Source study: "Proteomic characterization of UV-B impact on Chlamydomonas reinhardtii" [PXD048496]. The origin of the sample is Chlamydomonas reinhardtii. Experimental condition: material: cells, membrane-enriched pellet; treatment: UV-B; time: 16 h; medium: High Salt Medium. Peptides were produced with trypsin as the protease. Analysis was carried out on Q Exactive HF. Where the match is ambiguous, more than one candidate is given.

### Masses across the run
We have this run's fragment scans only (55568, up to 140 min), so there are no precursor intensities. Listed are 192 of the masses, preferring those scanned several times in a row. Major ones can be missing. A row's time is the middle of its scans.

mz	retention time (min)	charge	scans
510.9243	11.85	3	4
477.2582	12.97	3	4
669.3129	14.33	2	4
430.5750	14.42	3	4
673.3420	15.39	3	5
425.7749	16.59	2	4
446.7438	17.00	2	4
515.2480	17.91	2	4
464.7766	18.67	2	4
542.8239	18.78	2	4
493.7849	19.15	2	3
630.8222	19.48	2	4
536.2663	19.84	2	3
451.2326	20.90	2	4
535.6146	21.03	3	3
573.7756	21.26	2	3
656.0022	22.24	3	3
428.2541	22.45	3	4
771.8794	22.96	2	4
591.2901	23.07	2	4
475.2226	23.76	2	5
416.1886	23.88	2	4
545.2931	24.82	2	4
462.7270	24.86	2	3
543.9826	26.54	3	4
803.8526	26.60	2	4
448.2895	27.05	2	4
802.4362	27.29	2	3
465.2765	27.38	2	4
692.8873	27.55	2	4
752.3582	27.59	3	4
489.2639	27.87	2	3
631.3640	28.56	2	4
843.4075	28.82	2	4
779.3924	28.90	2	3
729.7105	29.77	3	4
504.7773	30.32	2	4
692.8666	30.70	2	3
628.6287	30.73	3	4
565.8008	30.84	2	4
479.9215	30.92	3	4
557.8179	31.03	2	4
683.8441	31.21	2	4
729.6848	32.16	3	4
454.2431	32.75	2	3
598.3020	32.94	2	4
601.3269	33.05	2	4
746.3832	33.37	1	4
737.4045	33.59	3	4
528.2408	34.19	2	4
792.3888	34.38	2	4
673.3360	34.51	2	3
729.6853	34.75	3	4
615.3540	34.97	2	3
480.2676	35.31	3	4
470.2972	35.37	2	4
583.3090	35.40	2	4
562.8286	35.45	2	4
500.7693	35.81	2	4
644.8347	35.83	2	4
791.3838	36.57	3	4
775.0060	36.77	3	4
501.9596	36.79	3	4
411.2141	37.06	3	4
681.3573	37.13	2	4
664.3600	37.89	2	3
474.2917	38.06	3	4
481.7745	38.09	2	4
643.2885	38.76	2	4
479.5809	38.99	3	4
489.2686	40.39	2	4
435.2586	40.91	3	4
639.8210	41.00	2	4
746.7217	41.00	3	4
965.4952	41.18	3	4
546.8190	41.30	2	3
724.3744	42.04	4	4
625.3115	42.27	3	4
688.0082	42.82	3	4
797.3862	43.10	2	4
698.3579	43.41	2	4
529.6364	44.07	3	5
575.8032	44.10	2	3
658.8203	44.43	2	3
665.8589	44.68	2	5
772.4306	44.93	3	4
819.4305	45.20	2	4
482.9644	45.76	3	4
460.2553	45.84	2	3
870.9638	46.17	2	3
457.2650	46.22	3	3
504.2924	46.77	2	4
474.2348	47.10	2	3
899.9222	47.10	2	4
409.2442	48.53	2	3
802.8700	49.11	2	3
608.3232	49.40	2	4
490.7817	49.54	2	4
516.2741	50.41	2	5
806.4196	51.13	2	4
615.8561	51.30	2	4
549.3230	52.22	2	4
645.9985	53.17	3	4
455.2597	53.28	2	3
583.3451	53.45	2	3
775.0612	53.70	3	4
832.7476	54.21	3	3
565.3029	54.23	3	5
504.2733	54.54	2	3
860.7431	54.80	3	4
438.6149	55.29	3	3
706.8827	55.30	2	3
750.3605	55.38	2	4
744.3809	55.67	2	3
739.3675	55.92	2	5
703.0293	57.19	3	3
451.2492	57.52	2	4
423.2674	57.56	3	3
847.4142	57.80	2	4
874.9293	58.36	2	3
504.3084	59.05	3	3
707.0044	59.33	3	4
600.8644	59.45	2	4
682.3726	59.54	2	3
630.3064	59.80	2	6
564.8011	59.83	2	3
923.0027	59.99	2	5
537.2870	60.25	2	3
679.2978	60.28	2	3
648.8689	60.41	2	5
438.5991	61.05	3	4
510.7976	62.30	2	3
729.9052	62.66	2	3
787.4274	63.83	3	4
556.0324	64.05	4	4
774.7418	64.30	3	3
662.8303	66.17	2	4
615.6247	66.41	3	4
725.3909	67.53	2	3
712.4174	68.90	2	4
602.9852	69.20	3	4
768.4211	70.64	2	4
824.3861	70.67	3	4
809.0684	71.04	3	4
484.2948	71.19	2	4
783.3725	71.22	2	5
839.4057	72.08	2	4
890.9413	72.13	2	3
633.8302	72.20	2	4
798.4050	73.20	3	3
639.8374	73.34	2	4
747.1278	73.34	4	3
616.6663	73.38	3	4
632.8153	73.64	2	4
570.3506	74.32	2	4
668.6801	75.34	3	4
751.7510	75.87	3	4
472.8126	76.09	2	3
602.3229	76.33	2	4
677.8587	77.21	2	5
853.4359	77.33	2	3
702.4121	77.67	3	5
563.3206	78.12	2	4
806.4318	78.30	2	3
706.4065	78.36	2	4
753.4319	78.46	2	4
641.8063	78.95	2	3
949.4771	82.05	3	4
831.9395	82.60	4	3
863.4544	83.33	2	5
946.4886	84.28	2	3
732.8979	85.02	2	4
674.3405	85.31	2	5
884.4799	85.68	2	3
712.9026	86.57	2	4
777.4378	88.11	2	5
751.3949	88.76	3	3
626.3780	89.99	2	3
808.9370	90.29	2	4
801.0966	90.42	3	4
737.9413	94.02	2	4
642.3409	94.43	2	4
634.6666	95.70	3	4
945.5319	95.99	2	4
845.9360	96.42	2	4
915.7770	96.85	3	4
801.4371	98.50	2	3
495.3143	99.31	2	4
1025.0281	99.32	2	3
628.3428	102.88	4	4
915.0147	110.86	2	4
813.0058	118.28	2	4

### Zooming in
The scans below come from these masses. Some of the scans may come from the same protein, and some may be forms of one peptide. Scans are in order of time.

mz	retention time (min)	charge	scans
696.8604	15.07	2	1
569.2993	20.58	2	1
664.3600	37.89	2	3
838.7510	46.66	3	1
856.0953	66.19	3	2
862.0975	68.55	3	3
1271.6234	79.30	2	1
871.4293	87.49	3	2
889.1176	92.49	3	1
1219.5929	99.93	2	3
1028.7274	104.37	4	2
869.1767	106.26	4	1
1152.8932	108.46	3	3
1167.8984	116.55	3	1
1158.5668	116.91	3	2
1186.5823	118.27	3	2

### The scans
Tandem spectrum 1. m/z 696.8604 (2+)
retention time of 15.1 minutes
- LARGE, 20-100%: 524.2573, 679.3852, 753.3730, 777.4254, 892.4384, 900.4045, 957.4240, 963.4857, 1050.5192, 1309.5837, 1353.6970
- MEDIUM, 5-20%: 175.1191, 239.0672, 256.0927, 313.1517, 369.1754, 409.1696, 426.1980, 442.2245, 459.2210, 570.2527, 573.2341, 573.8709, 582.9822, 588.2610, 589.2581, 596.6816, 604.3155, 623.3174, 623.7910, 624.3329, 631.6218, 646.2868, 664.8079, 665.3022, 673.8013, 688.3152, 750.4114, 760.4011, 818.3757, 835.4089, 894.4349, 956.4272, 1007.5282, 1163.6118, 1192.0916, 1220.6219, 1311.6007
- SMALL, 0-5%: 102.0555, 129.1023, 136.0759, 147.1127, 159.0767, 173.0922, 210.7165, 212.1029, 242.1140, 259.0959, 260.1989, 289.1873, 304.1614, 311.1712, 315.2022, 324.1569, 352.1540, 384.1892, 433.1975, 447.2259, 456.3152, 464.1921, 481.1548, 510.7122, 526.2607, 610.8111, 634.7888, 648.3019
Fragment assignments:
175.1191: y1 +R
777.4254: y6
892.4384: y7 +D
963.4857: y8 +A
1050.5192: y9 +S
1163.6118: y10 +L
1220.6219: y11 +G
610.8111: y11++
173.0922: b2 +TA
760.4011: y6-NH3
212.1029: b3-H2O
102.0555: immonium E
Ranking:
- TAGLSADPETFKR (high, 99%)
From: Chlorophyll a-b binding protein, chloroplastic (cabII-2, Q9AXF6)

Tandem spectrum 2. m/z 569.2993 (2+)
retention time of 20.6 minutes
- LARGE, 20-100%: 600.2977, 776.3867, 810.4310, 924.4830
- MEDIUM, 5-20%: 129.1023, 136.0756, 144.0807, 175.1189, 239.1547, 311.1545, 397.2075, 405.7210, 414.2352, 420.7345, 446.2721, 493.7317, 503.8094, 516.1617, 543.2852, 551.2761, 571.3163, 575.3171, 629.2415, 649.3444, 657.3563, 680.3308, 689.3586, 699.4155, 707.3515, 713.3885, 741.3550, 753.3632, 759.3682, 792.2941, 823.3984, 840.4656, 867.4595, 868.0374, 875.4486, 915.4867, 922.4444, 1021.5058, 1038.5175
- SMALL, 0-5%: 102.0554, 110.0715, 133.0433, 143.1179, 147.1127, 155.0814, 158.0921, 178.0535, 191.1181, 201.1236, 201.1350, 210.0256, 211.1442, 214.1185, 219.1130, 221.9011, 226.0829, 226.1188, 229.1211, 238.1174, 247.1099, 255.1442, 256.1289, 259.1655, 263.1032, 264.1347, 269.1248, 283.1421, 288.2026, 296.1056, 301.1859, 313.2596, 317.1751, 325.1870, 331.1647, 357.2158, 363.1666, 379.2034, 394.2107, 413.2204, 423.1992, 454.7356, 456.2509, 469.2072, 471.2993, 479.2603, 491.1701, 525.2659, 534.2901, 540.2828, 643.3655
Fragment assignments:
147.1127: y1 +K
357.2158: y3 +LD(-18.01)
414.2352: y4 +G
543.2852: y5 +E
600.2977: y6 +G
713.3885: y7 +L
810.4310: y8 +P
405.7210: y8++
867.4595: y9 +G
924.4830: y10 +G
1038.5175: y11 +N
214.1185: b2 +VN
129.1023: y1-H2O
226.1188: y2-H2O
397.2075: y4-NH3
525.2659: y5-H2O
1021.5058: y11-NH3
325.1870: internal-GGPL
102.0554: immonium E
Ranking:
- VNGGPLGEGLD(-18.01)K (fairly high, 90%)
From: a variant or close relative of Chlorophyll a-b binding protein, chloroplastic (cabII-2, Q9AXF6)

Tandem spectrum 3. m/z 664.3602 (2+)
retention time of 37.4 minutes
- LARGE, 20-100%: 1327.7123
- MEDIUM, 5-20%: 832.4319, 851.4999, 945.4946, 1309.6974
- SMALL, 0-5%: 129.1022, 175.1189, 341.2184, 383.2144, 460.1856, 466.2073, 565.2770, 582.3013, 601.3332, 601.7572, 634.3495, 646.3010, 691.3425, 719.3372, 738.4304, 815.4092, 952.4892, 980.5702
Fragment assignments:
175.1189: y1 +R
383.2144: y3 +HA
738.4304: y6 +ELI
851.4999: y7 +L
980.5702: y8 +E
719.3372: b5
832.4319: b6 +L
945.4946: b7 +I
460.1856: b3-NH3
815.4092: b6-NH3
691.3425: a5
1327.7123: precursor
Ranking:
- (+27.99)-YRELELIHAR (medium, 80%)
From: Chlorophyll a-b binding protein, chloroplastic (cabII-2, Q9AXF6), if the peptide is right

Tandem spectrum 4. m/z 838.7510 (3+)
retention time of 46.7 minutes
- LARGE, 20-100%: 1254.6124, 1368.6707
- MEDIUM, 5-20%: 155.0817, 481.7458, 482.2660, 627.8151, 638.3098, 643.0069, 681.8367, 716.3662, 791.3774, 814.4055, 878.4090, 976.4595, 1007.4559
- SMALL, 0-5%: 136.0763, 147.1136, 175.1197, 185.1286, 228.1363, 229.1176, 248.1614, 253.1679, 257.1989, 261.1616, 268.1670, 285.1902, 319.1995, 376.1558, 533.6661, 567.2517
Fragment assignments:
147.1136: y1 +K
248.1614: y2 +T
319.1995: y3 +A
482.2660: y4 +Y
1254.6124: y12
627.8151: y12++
1368.6707: y13 +N
155.0817: b2 +GP
268.1670: b3 +L
481.7458: b9++
185.1286: internal-LA
228.1363: internal-NL
136.0763: immonium Y
Ranking:
- GPLQNLSDHLANPGTNNAFAYATK (fairly high, 90%)
From: a variant or close relative of Chlorophyll a-b binding protein, chloroplastic (cabII-2, Q9AXF6)

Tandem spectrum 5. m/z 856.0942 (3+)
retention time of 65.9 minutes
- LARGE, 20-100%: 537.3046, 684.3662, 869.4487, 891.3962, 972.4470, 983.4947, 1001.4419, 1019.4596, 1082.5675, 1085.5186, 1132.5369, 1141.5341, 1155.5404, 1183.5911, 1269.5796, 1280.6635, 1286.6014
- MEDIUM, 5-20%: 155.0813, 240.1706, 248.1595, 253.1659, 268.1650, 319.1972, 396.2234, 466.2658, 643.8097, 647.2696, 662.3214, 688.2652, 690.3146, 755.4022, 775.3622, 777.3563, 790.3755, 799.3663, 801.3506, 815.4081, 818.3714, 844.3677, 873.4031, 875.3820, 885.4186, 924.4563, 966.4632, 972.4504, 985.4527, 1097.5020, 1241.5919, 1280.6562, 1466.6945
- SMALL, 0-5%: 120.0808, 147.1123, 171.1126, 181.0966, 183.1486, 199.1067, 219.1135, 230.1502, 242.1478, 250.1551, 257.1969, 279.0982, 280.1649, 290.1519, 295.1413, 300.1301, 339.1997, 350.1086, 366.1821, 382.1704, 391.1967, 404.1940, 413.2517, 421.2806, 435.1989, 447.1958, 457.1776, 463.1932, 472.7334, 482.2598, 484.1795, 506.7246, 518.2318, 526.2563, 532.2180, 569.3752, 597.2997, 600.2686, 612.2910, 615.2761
Fragment assignments:
147.1123: y1 +K
248.1595: y2 +T
319.1972: y3 +A
466.2658: y4 +F
537.3046: y5 +A
684.3662: y6 +F
755.4022: y7 +A
869.4487: y8 +N
983.4947: y9 +N
1082.5675: y10 +V
1280.6635: y12 +PT
155.0813: b2 +GP
268.1650: b3 +I
396.2234: b4 +Q
972.4504: b9
1286.6014: b12 +LSN
643.8097: b12++
230.1502: y2-H2O
966.4632: y9-NH3
1141.5341: y21-NH3++
250.1551: b3-H2O
818.3714: b8-NH3
1155.5404: b11-NH3
1269.5796: b12-NH3
1466.6945: b14-H2O
240.1706: a3
171.1126: internal-PT-CO
181.0966: internal-PT-H2O
199.1067: internal-PT
219.1135: internal-AF
242.1478: internal-IQ
290.1519: internal-AFA
300.1301: internal-NNA
339.1997: internal-PIQ
350.1086: internal-D(-18.01)DH
366.1821: internal-FAF
391.1967: internal-AFAT
404.1940: internal-NAFA
447.1958: internal-NNAF
463.1932: internal-LD(-18.01)DH
597.2997: internal-PTVNNA
120.0808: immonium F
Ranking:
- GPIQNLD(-18.01)DHLSNPTVNNAFAFATK (low, 45%)
- GPIQNLDD(-18.01)HLSNPTVNNAFAFATK (low, 45%)
The site of the modification is ambiguous.
From: a variant or close relative of Chlorophyll a-b binding protein, chloroplastic (cabII-2, Q9AXF6)

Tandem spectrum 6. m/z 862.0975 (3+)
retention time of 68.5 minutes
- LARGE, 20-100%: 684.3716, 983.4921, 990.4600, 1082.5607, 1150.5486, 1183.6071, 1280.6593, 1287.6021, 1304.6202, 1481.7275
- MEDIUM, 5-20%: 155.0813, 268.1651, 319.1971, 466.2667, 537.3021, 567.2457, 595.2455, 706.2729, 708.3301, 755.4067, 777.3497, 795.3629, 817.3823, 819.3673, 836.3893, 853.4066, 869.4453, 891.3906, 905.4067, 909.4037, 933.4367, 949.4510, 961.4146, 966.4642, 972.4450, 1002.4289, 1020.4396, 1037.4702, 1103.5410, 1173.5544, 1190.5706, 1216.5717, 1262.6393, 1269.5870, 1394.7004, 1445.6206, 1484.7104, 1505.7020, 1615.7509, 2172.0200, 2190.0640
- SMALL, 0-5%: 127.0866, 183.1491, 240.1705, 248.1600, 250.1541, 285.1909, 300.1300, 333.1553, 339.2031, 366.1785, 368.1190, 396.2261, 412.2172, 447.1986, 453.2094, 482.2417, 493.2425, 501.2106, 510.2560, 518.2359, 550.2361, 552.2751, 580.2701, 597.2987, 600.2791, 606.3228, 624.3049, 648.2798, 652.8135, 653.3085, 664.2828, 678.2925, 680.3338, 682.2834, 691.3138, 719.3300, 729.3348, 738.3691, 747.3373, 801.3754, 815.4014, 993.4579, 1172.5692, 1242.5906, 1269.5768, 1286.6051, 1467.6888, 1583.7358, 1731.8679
Fragment assignments:
248.1600: y2 +TK
319.1971: y3 +A
466.2667: y4 +F
537.3021: y5 +A
684.3716: y6 +F
755.4067: y7 +A
869.4453: y8 +N
983.4921: y9 +N
1082.5607: y10 +V
1183.6071: y11 +T
1280.6593: y12 +P
1394.7004: y13 +N
1481.7275: y14 +S
1731.8679: y16 +HL
155.0813: b2 +GP
268.1651: b3 +I
396.2261: b4 +Q
738.3691: b7 +NLD
853.4066: b8 +D
990.4600: b9 +H
1103.5410: b10 +L
552.2751: b10++
1190.5706: b11 +S
1304.6202: b12 +N
652.8135: b12++
966.4642: y9-NH3
1262.6393: y12-H2O
2172.0200: y20-NH3
1150.5486: y21-NH3++
250.1541: b3-H2O
493.2425: b5-NH3
606.3228: b6-NH3
972.4450: b9-H2O
1172.5692: b11-H2O
1173.5544: b11-NH3
1286.6051: b12-H2O
1287.6021: b12-NH3
1484.7104: b14-H2O
127.0866: a2
240.1705: a3
300.1300: internal-NNA
333.1553: internal-NAF
339.2031: internal-PIQ
366.1785: internal-DHL
368.1190: internal-DDH
412.2172: internal-LSNP
447.1986: internal-NNAF
453.2094: internal-DHLS
597.2987: internal-PTVNNA
Ranking:
- GPIQNLDDHLSNPTVNNAFAFATK (high, 99%)
From: a variant or close relative of Chlorophyll a-b binding protein, chloroplastic (cabII-2, Q9AXF6)

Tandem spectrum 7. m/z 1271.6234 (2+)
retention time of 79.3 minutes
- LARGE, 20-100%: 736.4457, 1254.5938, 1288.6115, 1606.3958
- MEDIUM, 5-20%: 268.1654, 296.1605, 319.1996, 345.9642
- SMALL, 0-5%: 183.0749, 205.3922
Fragment assignments:
319.1996: y3 +ATK
1254.5938: y12
183.0749: b2 +(+27.99)-GP
296.1605: b3 +L
1288.6115: b12
268.1654: a3
Ranking:
- (+27.99)-GPLQNLSDHLANPGTNNAFAYATK (very low, 30%)
From: a variant or close relative of Chlorophyll a-b binding protein, chloroplastic (cabII-2, Q9AXF6), if the peptide is right

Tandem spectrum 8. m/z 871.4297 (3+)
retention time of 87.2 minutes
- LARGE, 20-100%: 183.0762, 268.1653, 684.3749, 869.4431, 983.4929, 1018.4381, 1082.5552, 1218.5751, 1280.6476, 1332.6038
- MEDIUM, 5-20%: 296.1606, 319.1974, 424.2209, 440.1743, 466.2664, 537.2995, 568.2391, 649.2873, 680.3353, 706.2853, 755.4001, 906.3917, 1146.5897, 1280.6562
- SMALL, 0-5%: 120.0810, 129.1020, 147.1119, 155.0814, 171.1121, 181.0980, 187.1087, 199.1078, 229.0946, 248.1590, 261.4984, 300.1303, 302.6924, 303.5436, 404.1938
Relative to scan 6, this peptide measures about 28.00 Da heavier. The peaks in common include scan 6's y4, y5, y6, y7, y8, y9, y10 and y12. Moved by the same mass: that scan's b2 to 183.0762, b3 to 296.1606, b4 to 424.2209, b11 to 1218.5751, b12 to 1332.6038.
Fragment assignments:
147.1119: y1 +K
248.1590: y2 +T
319.1974: y3 +A
466.2664: y4 +F
537.2995: y5 +A
684.3749: y6 +F
755.4001: y7 +A
869.4431: y8 +N
983.4929: y9 +N
1082.5552: y10 +V
1280.6562: y12 +PT
183.0762: b2 +(+27.99)-GP
296.1606: b3 +I
424.2209: b4 +Q
1218.5751: b11
1332.6038: b12 +N
129.1020: y1-H2O
155.0814: a2
268.1653: a3
171.1121: internal-PT-CO
181.0980: internal-PT-H2O
199.1078: internal-PT
229.0946: internal-NN
300.1303: internal-NNA
404.1938: internal-NAFA
120.0810: immonium F
Ranking:
- (+27.99)-GPIQNLDDHLSNPTVNNAFAFATK (fairly high, 85%)
From: a variant or close relative of Chlorophyll a-b binding protein, chloroplastic (cabII-2, Q9AXF6)

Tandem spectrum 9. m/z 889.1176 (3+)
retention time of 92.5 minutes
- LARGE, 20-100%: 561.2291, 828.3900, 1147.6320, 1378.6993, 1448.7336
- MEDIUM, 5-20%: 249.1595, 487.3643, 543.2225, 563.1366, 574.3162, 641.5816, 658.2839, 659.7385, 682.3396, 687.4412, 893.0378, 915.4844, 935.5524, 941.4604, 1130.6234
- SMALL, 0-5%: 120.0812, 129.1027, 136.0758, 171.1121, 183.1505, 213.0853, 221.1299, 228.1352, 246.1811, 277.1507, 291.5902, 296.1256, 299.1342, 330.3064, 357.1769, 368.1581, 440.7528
Fragment assignments:
246.1811: y2 +VK
487.3643: y4 +LK
687.4412: y6 +AE
935.5524: y8 +TF
1147.6320: y10 +PD
574.3162: y10++
1448.7336: y13 +ADD
277.1507: b2 +LY
129.1027: y1-H2O
1130.6234: y10-NH3
249.1595: a2
171.1121: internal-LG
213.0853: internal-DP
299.1342: internal-PGGS
357.1769: internal-GLAD
561.2291: internal-PGGSFD
120.0812: immonium F
136.0758: immonium Y
Ranking:
- LYPGGSFDPLGLADDPDTFAELKVK (fairly high, 90%)
From: a variant or close relative of Chlorophyll a-b binding protein, chloroplastic (cabII-2, Q9AXF6)

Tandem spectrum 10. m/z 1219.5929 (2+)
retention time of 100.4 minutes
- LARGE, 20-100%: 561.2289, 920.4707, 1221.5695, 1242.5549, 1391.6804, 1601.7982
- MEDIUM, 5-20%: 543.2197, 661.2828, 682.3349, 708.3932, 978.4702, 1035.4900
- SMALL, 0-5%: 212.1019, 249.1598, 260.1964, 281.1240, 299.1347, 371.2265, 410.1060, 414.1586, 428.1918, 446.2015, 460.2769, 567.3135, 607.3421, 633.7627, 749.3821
Compared with scan 9, this peptide measures about 227.16 Da lighter. Shifted by that mass: scan 9's y4 to 260.1964 (y2 here), y6 to 460.2769 (y4 here), y8 to 708.3932 (y6 here), y10 to 920.4707 (y8 here), y13 to 1221.5695 (y11 here).
Fragment assignments:
260.1964: y2 +LK
460.2769: y4 +AE
607.3421: y5 +F
708.3932: y6 +T
920.4707: y8 +PD
1035.4900: y9 +D
1221.5695: y11 +AD
1391.6804: y13 +GL
1601.7982: y15 +PL
371.2265: y3-H2O
249.1598: a2
212.1019: internal-PGG
299.1347: internal-PGGS
446.2015: internal-PGGSF
561.2289: internal-PGGSFD
567.3135: internal-PLGLAD
661.2828: internal-PDTFAE
Ranking:
- LYPGGSFDPLGLADDPDTFAELK (fairly high, 90%)
From: a variant or close relative of Chlorophyll a-b binding protein, chloroplastic (cabII-2, Q9AXF6)

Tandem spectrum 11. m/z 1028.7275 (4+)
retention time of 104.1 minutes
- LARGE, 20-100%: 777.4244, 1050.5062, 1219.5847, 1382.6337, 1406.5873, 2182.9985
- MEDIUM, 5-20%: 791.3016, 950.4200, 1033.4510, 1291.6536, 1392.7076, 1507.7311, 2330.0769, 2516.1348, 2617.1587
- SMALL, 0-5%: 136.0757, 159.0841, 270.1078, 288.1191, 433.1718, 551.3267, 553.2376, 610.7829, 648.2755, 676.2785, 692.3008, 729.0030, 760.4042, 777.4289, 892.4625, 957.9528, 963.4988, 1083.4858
Relative to scan 1, the neutral mass is about 2719.17 Da heavier. Shared peaks include that scan's y6, y8 and y9.
Fragment assignments:
551.3267: y4
777.4244: y6 +PE
892.4625: y7 +D
963.4988: y8 +A
1050.5062: y9 +S
1291.6536: y12 +AGL
1392.7076: y13 +T
1507.7311: y14 +D
2182.9985: y20
2330.0769: y21 +F
2516.1348: y23 +GE
2617.1587: y24 +T
950.4200: b9
1219.5847: b12 +TPA
1382.6337: b13 +Y
760.4042: y6-NH3
1083.4858: y20-NH3++
1033.4510: b10-H2O
270.1078: internal-PGD
288.1191: internal-TGE
433.1718: internal-PGDY
136.0757: immonium Y
Ranking:
- FLGPFSEGDTPAYLTGEFPGDYGWDTAGLSADPETFKR (fairly high, 90%)
From: Chlorophyll a-b binding protein, chloroplastic (cabII-2, Q9AXF6)

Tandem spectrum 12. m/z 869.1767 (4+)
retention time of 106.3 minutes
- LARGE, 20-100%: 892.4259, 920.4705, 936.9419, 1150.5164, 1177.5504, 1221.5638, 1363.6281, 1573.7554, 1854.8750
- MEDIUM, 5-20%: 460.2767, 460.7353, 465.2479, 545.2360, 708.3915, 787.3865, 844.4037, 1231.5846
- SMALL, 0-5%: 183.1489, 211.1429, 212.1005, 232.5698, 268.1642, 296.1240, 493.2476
Fragment assignments:
460.2767: y4
708.3915: y6 +TF
920.4705: y8 +PD
460.7353: y8++
1150.5164: y10 +DD
1221.5638: y11 +A
936.9419: b20++
493.2476: b6-NH3
1854.8750: b20-H2O
183.1489: internal-PL-CO
211.1429: internal-PL
212.1005: internal-GGP
268.1642: internal-GPL
545.2360: internal-PGGAFD
Ranking:
- ANGGPLGEGLDPLHPGGAFDPLGLADDPDTFAELK (low, 60%)
From: Chlorophyll a-b binding protein, chloroplastic (cabII-2, Q9AXF6), if the peptide is right

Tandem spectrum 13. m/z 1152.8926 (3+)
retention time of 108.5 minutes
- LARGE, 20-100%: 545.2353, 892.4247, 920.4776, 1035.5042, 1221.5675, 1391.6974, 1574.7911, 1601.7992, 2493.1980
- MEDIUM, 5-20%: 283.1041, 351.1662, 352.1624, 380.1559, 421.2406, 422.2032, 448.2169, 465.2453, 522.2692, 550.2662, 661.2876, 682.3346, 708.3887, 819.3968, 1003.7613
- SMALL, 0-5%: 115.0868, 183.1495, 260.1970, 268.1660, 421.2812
Fragment assignments:
260.1970: y2 +LK
708.3887: y6
920.4776: y8 +PD
1035.5042: y9 +D
1221.5675: y11 +AD
1601.7992: y15
2493.1980: y24
283.1041: b4
380.1559: b5 +P
550.2662: b7 +LG
661.2876: b8-H2O
352.1624: a5
522.2692: a7
268.1660: internal-GPL
545.2353: internal-PGGAFD
Ranking:
- AN(-17.03)GGPLGEGLDPLHPGGAFDPLGLADDPDTFAELK (very low, 35%)
From: Chlorophyll a-b binding protein, chloroplastic (cabII-2, Q9AXF6), if the peptide is right

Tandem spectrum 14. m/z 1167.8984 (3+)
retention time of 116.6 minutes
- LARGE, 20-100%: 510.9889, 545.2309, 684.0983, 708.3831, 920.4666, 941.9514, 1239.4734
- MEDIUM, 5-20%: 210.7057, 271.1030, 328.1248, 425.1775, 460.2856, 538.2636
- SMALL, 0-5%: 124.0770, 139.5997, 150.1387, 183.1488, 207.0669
Fragment assignments:
460.2856: y4
708.3831: y6 +TF
920.4666: y8 +PD
271.1030: b3 +(+27.99)-ANG
328.1248: b4 +G
425.1775: b5 +P
538.2636: b6 +L
941.9514: b20-H2O++
545.2309: internal-PGGAFD
Ranking:
- (+27.99)-ANGGPLGEGLDPLHPGGAFDPLGLADDPDTFAELK (low, 40%)
From: Chlorophyll a-b binding protein, chloroplastic (cabII-2, Q9AXF6), if the peptide is right

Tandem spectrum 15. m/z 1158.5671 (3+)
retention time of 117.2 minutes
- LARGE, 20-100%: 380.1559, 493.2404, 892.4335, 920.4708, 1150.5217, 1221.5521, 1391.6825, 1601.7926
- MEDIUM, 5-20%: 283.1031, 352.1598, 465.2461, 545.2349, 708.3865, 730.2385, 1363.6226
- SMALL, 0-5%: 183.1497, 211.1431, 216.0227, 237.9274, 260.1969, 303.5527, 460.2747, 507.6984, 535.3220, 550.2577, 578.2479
Fragment assignments:
260.1969: y2 +LK
460.2747: y4 +AE
708.3865: y6 +TF
920.4708: y8 +PD
1150.5217: y10 +DD
1221.5521: y11 +A
1391.6825: y13 +GL
1601.7926: y15 +PL
283.1031: b4-NH3
380.1559: b5-NH3
493.2404: b6-NH3
550.2577: b7-NH3
183.1497: internal-PL-CO
211.1431: internal-PL
545.2349: internal-PGGAFD
Ranking:
- ANGGPLGEGLDPLHPGGAFDPLGLADDPDTFAELK (low, 60%)
From: Chlorophyll a-b binding protein, chloroplastic (cabII-2, Q9AXF6), if the peptide is right

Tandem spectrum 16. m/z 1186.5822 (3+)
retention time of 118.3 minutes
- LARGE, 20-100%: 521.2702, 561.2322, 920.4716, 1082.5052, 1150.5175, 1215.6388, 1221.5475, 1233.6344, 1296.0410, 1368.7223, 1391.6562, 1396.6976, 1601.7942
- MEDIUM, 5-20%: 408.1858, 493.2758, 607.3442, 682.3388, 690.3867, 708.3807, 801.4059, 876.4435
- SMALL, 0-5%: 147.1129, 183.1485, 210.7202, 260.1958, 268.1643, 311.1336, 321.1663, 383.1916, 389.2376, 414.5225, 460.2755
Fragment assignments:
147.1129: y1 +K
260.1958: y2 +L
389.2376: y3 +E
460.2755: y4 +A
607.3442: y5 +F
708.3807: y6 +T
920.4716: y8 +PD
1150.5175: y10 +DD
1221.5475: y11 +A
1391.6562: y13 +GL
1601.7942: y15 +PL
801.4059: y15++
311.1336: b4
408.1858: b5 +P
521.2702: b6 +L
1233.6344: b13
1396.6976: b14 +Y
690.3867: y6-H2O
1215.6388: b13-H2O
493.2758: a6
268.1643: internal-GPL
383.1916: internal-DPLG
Ranking:
- VN(-17.03)GGPLGEGLDKLYPGGSFDPLGLADDPDTFAELK (very low, 35%)
From: a variant or close relative of Chlorophyll a-b binding protein, chloroplastic (cabII-2, Q9AXF6), if the peptide is right

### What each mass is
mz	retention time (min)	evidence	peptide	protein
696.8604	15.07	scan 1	TAGLSADPETFKR	cabII-2
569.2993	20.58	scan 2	VNGGPLGEGLD(-18.01)K	a variant or close relative of cabII-2
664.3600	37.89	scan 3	(+27.99)-YRELELIHAR (uncertain)	cabII-2, if the peptide is right
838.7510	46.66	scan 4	GPLQNLSDHLANPGTNNAFAYATK	a variant or close relative of cabII-2
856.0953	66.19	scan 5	GPIQNLD(-18.01)DHLSNPTVNNAFAFATK (site uncertain)	a variant or close relative of cabII-2
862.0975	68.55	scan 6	GPIQNLDDHLSNPTVNNAFAFATK	a variant or close relative of cabII-2
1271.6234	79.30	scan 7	(+27.99)-GPLQNLSDHLANPGTNNAFAYATK (only a guess)	a variant or close relative of cabII-2, if the peptide is right
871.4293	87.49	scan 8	(+27.99)-GPIQNLDDHLSNPTVNNAFAFATK	a variant or close relative of cabII-2
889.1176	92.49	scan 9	LYPGGSFDPLGLADDPDTFAELKVK	a variant or close relative of cabII-2
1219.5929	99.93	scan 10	LYPGGSFDPLGLADDPDTFAELK	a variant or close relative of cabII-2
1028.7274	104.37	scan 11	FLGPFSEGDTPAYLTGEFPGDYGWDTAGLSADPETFKR	cabII-2
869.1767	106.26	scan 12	ANGGPLGEGLDPLHPGGAFDPLGLADDPDTFAELK (uncertain)	cabII-2, if the peptide is right
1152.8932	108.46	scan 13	AN(-17.03)GGPLGEGLDPLHPGGAFDPLGLADDPDTFAELK (only a guess)	cabII-2, if the peptide is right
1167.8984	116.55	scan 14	(+27.99)-ANGGPLGEGLDPLHPGGAFDPLGLADDPDTFAELK (only a guess)	cabII-2, if the peptide is right
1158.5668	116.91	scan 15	ANGGPLGEGLDPLHPGGAFDPLGLADDPDTFAELK (uncertain)	cabII-2, if the peptide is right
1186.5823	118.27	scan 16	VN(-17.03)GGPLGEGLDKLYPGGSFDPLGLADDPDTFAELK (only a guess)	a variant or close relative of cabII-2, if the peptide is right

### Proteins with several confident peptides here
- Scans 1, 2, 4, 5, 6, 8, 9, 10 and 11: 7 peptides of Chlorophyll a-b binding protein, chloroplastic (cabII-2, Q9AXF6) or of its close relatives. Scans 3, 7, 12, 13, 14, 15 and 16 may belong here too.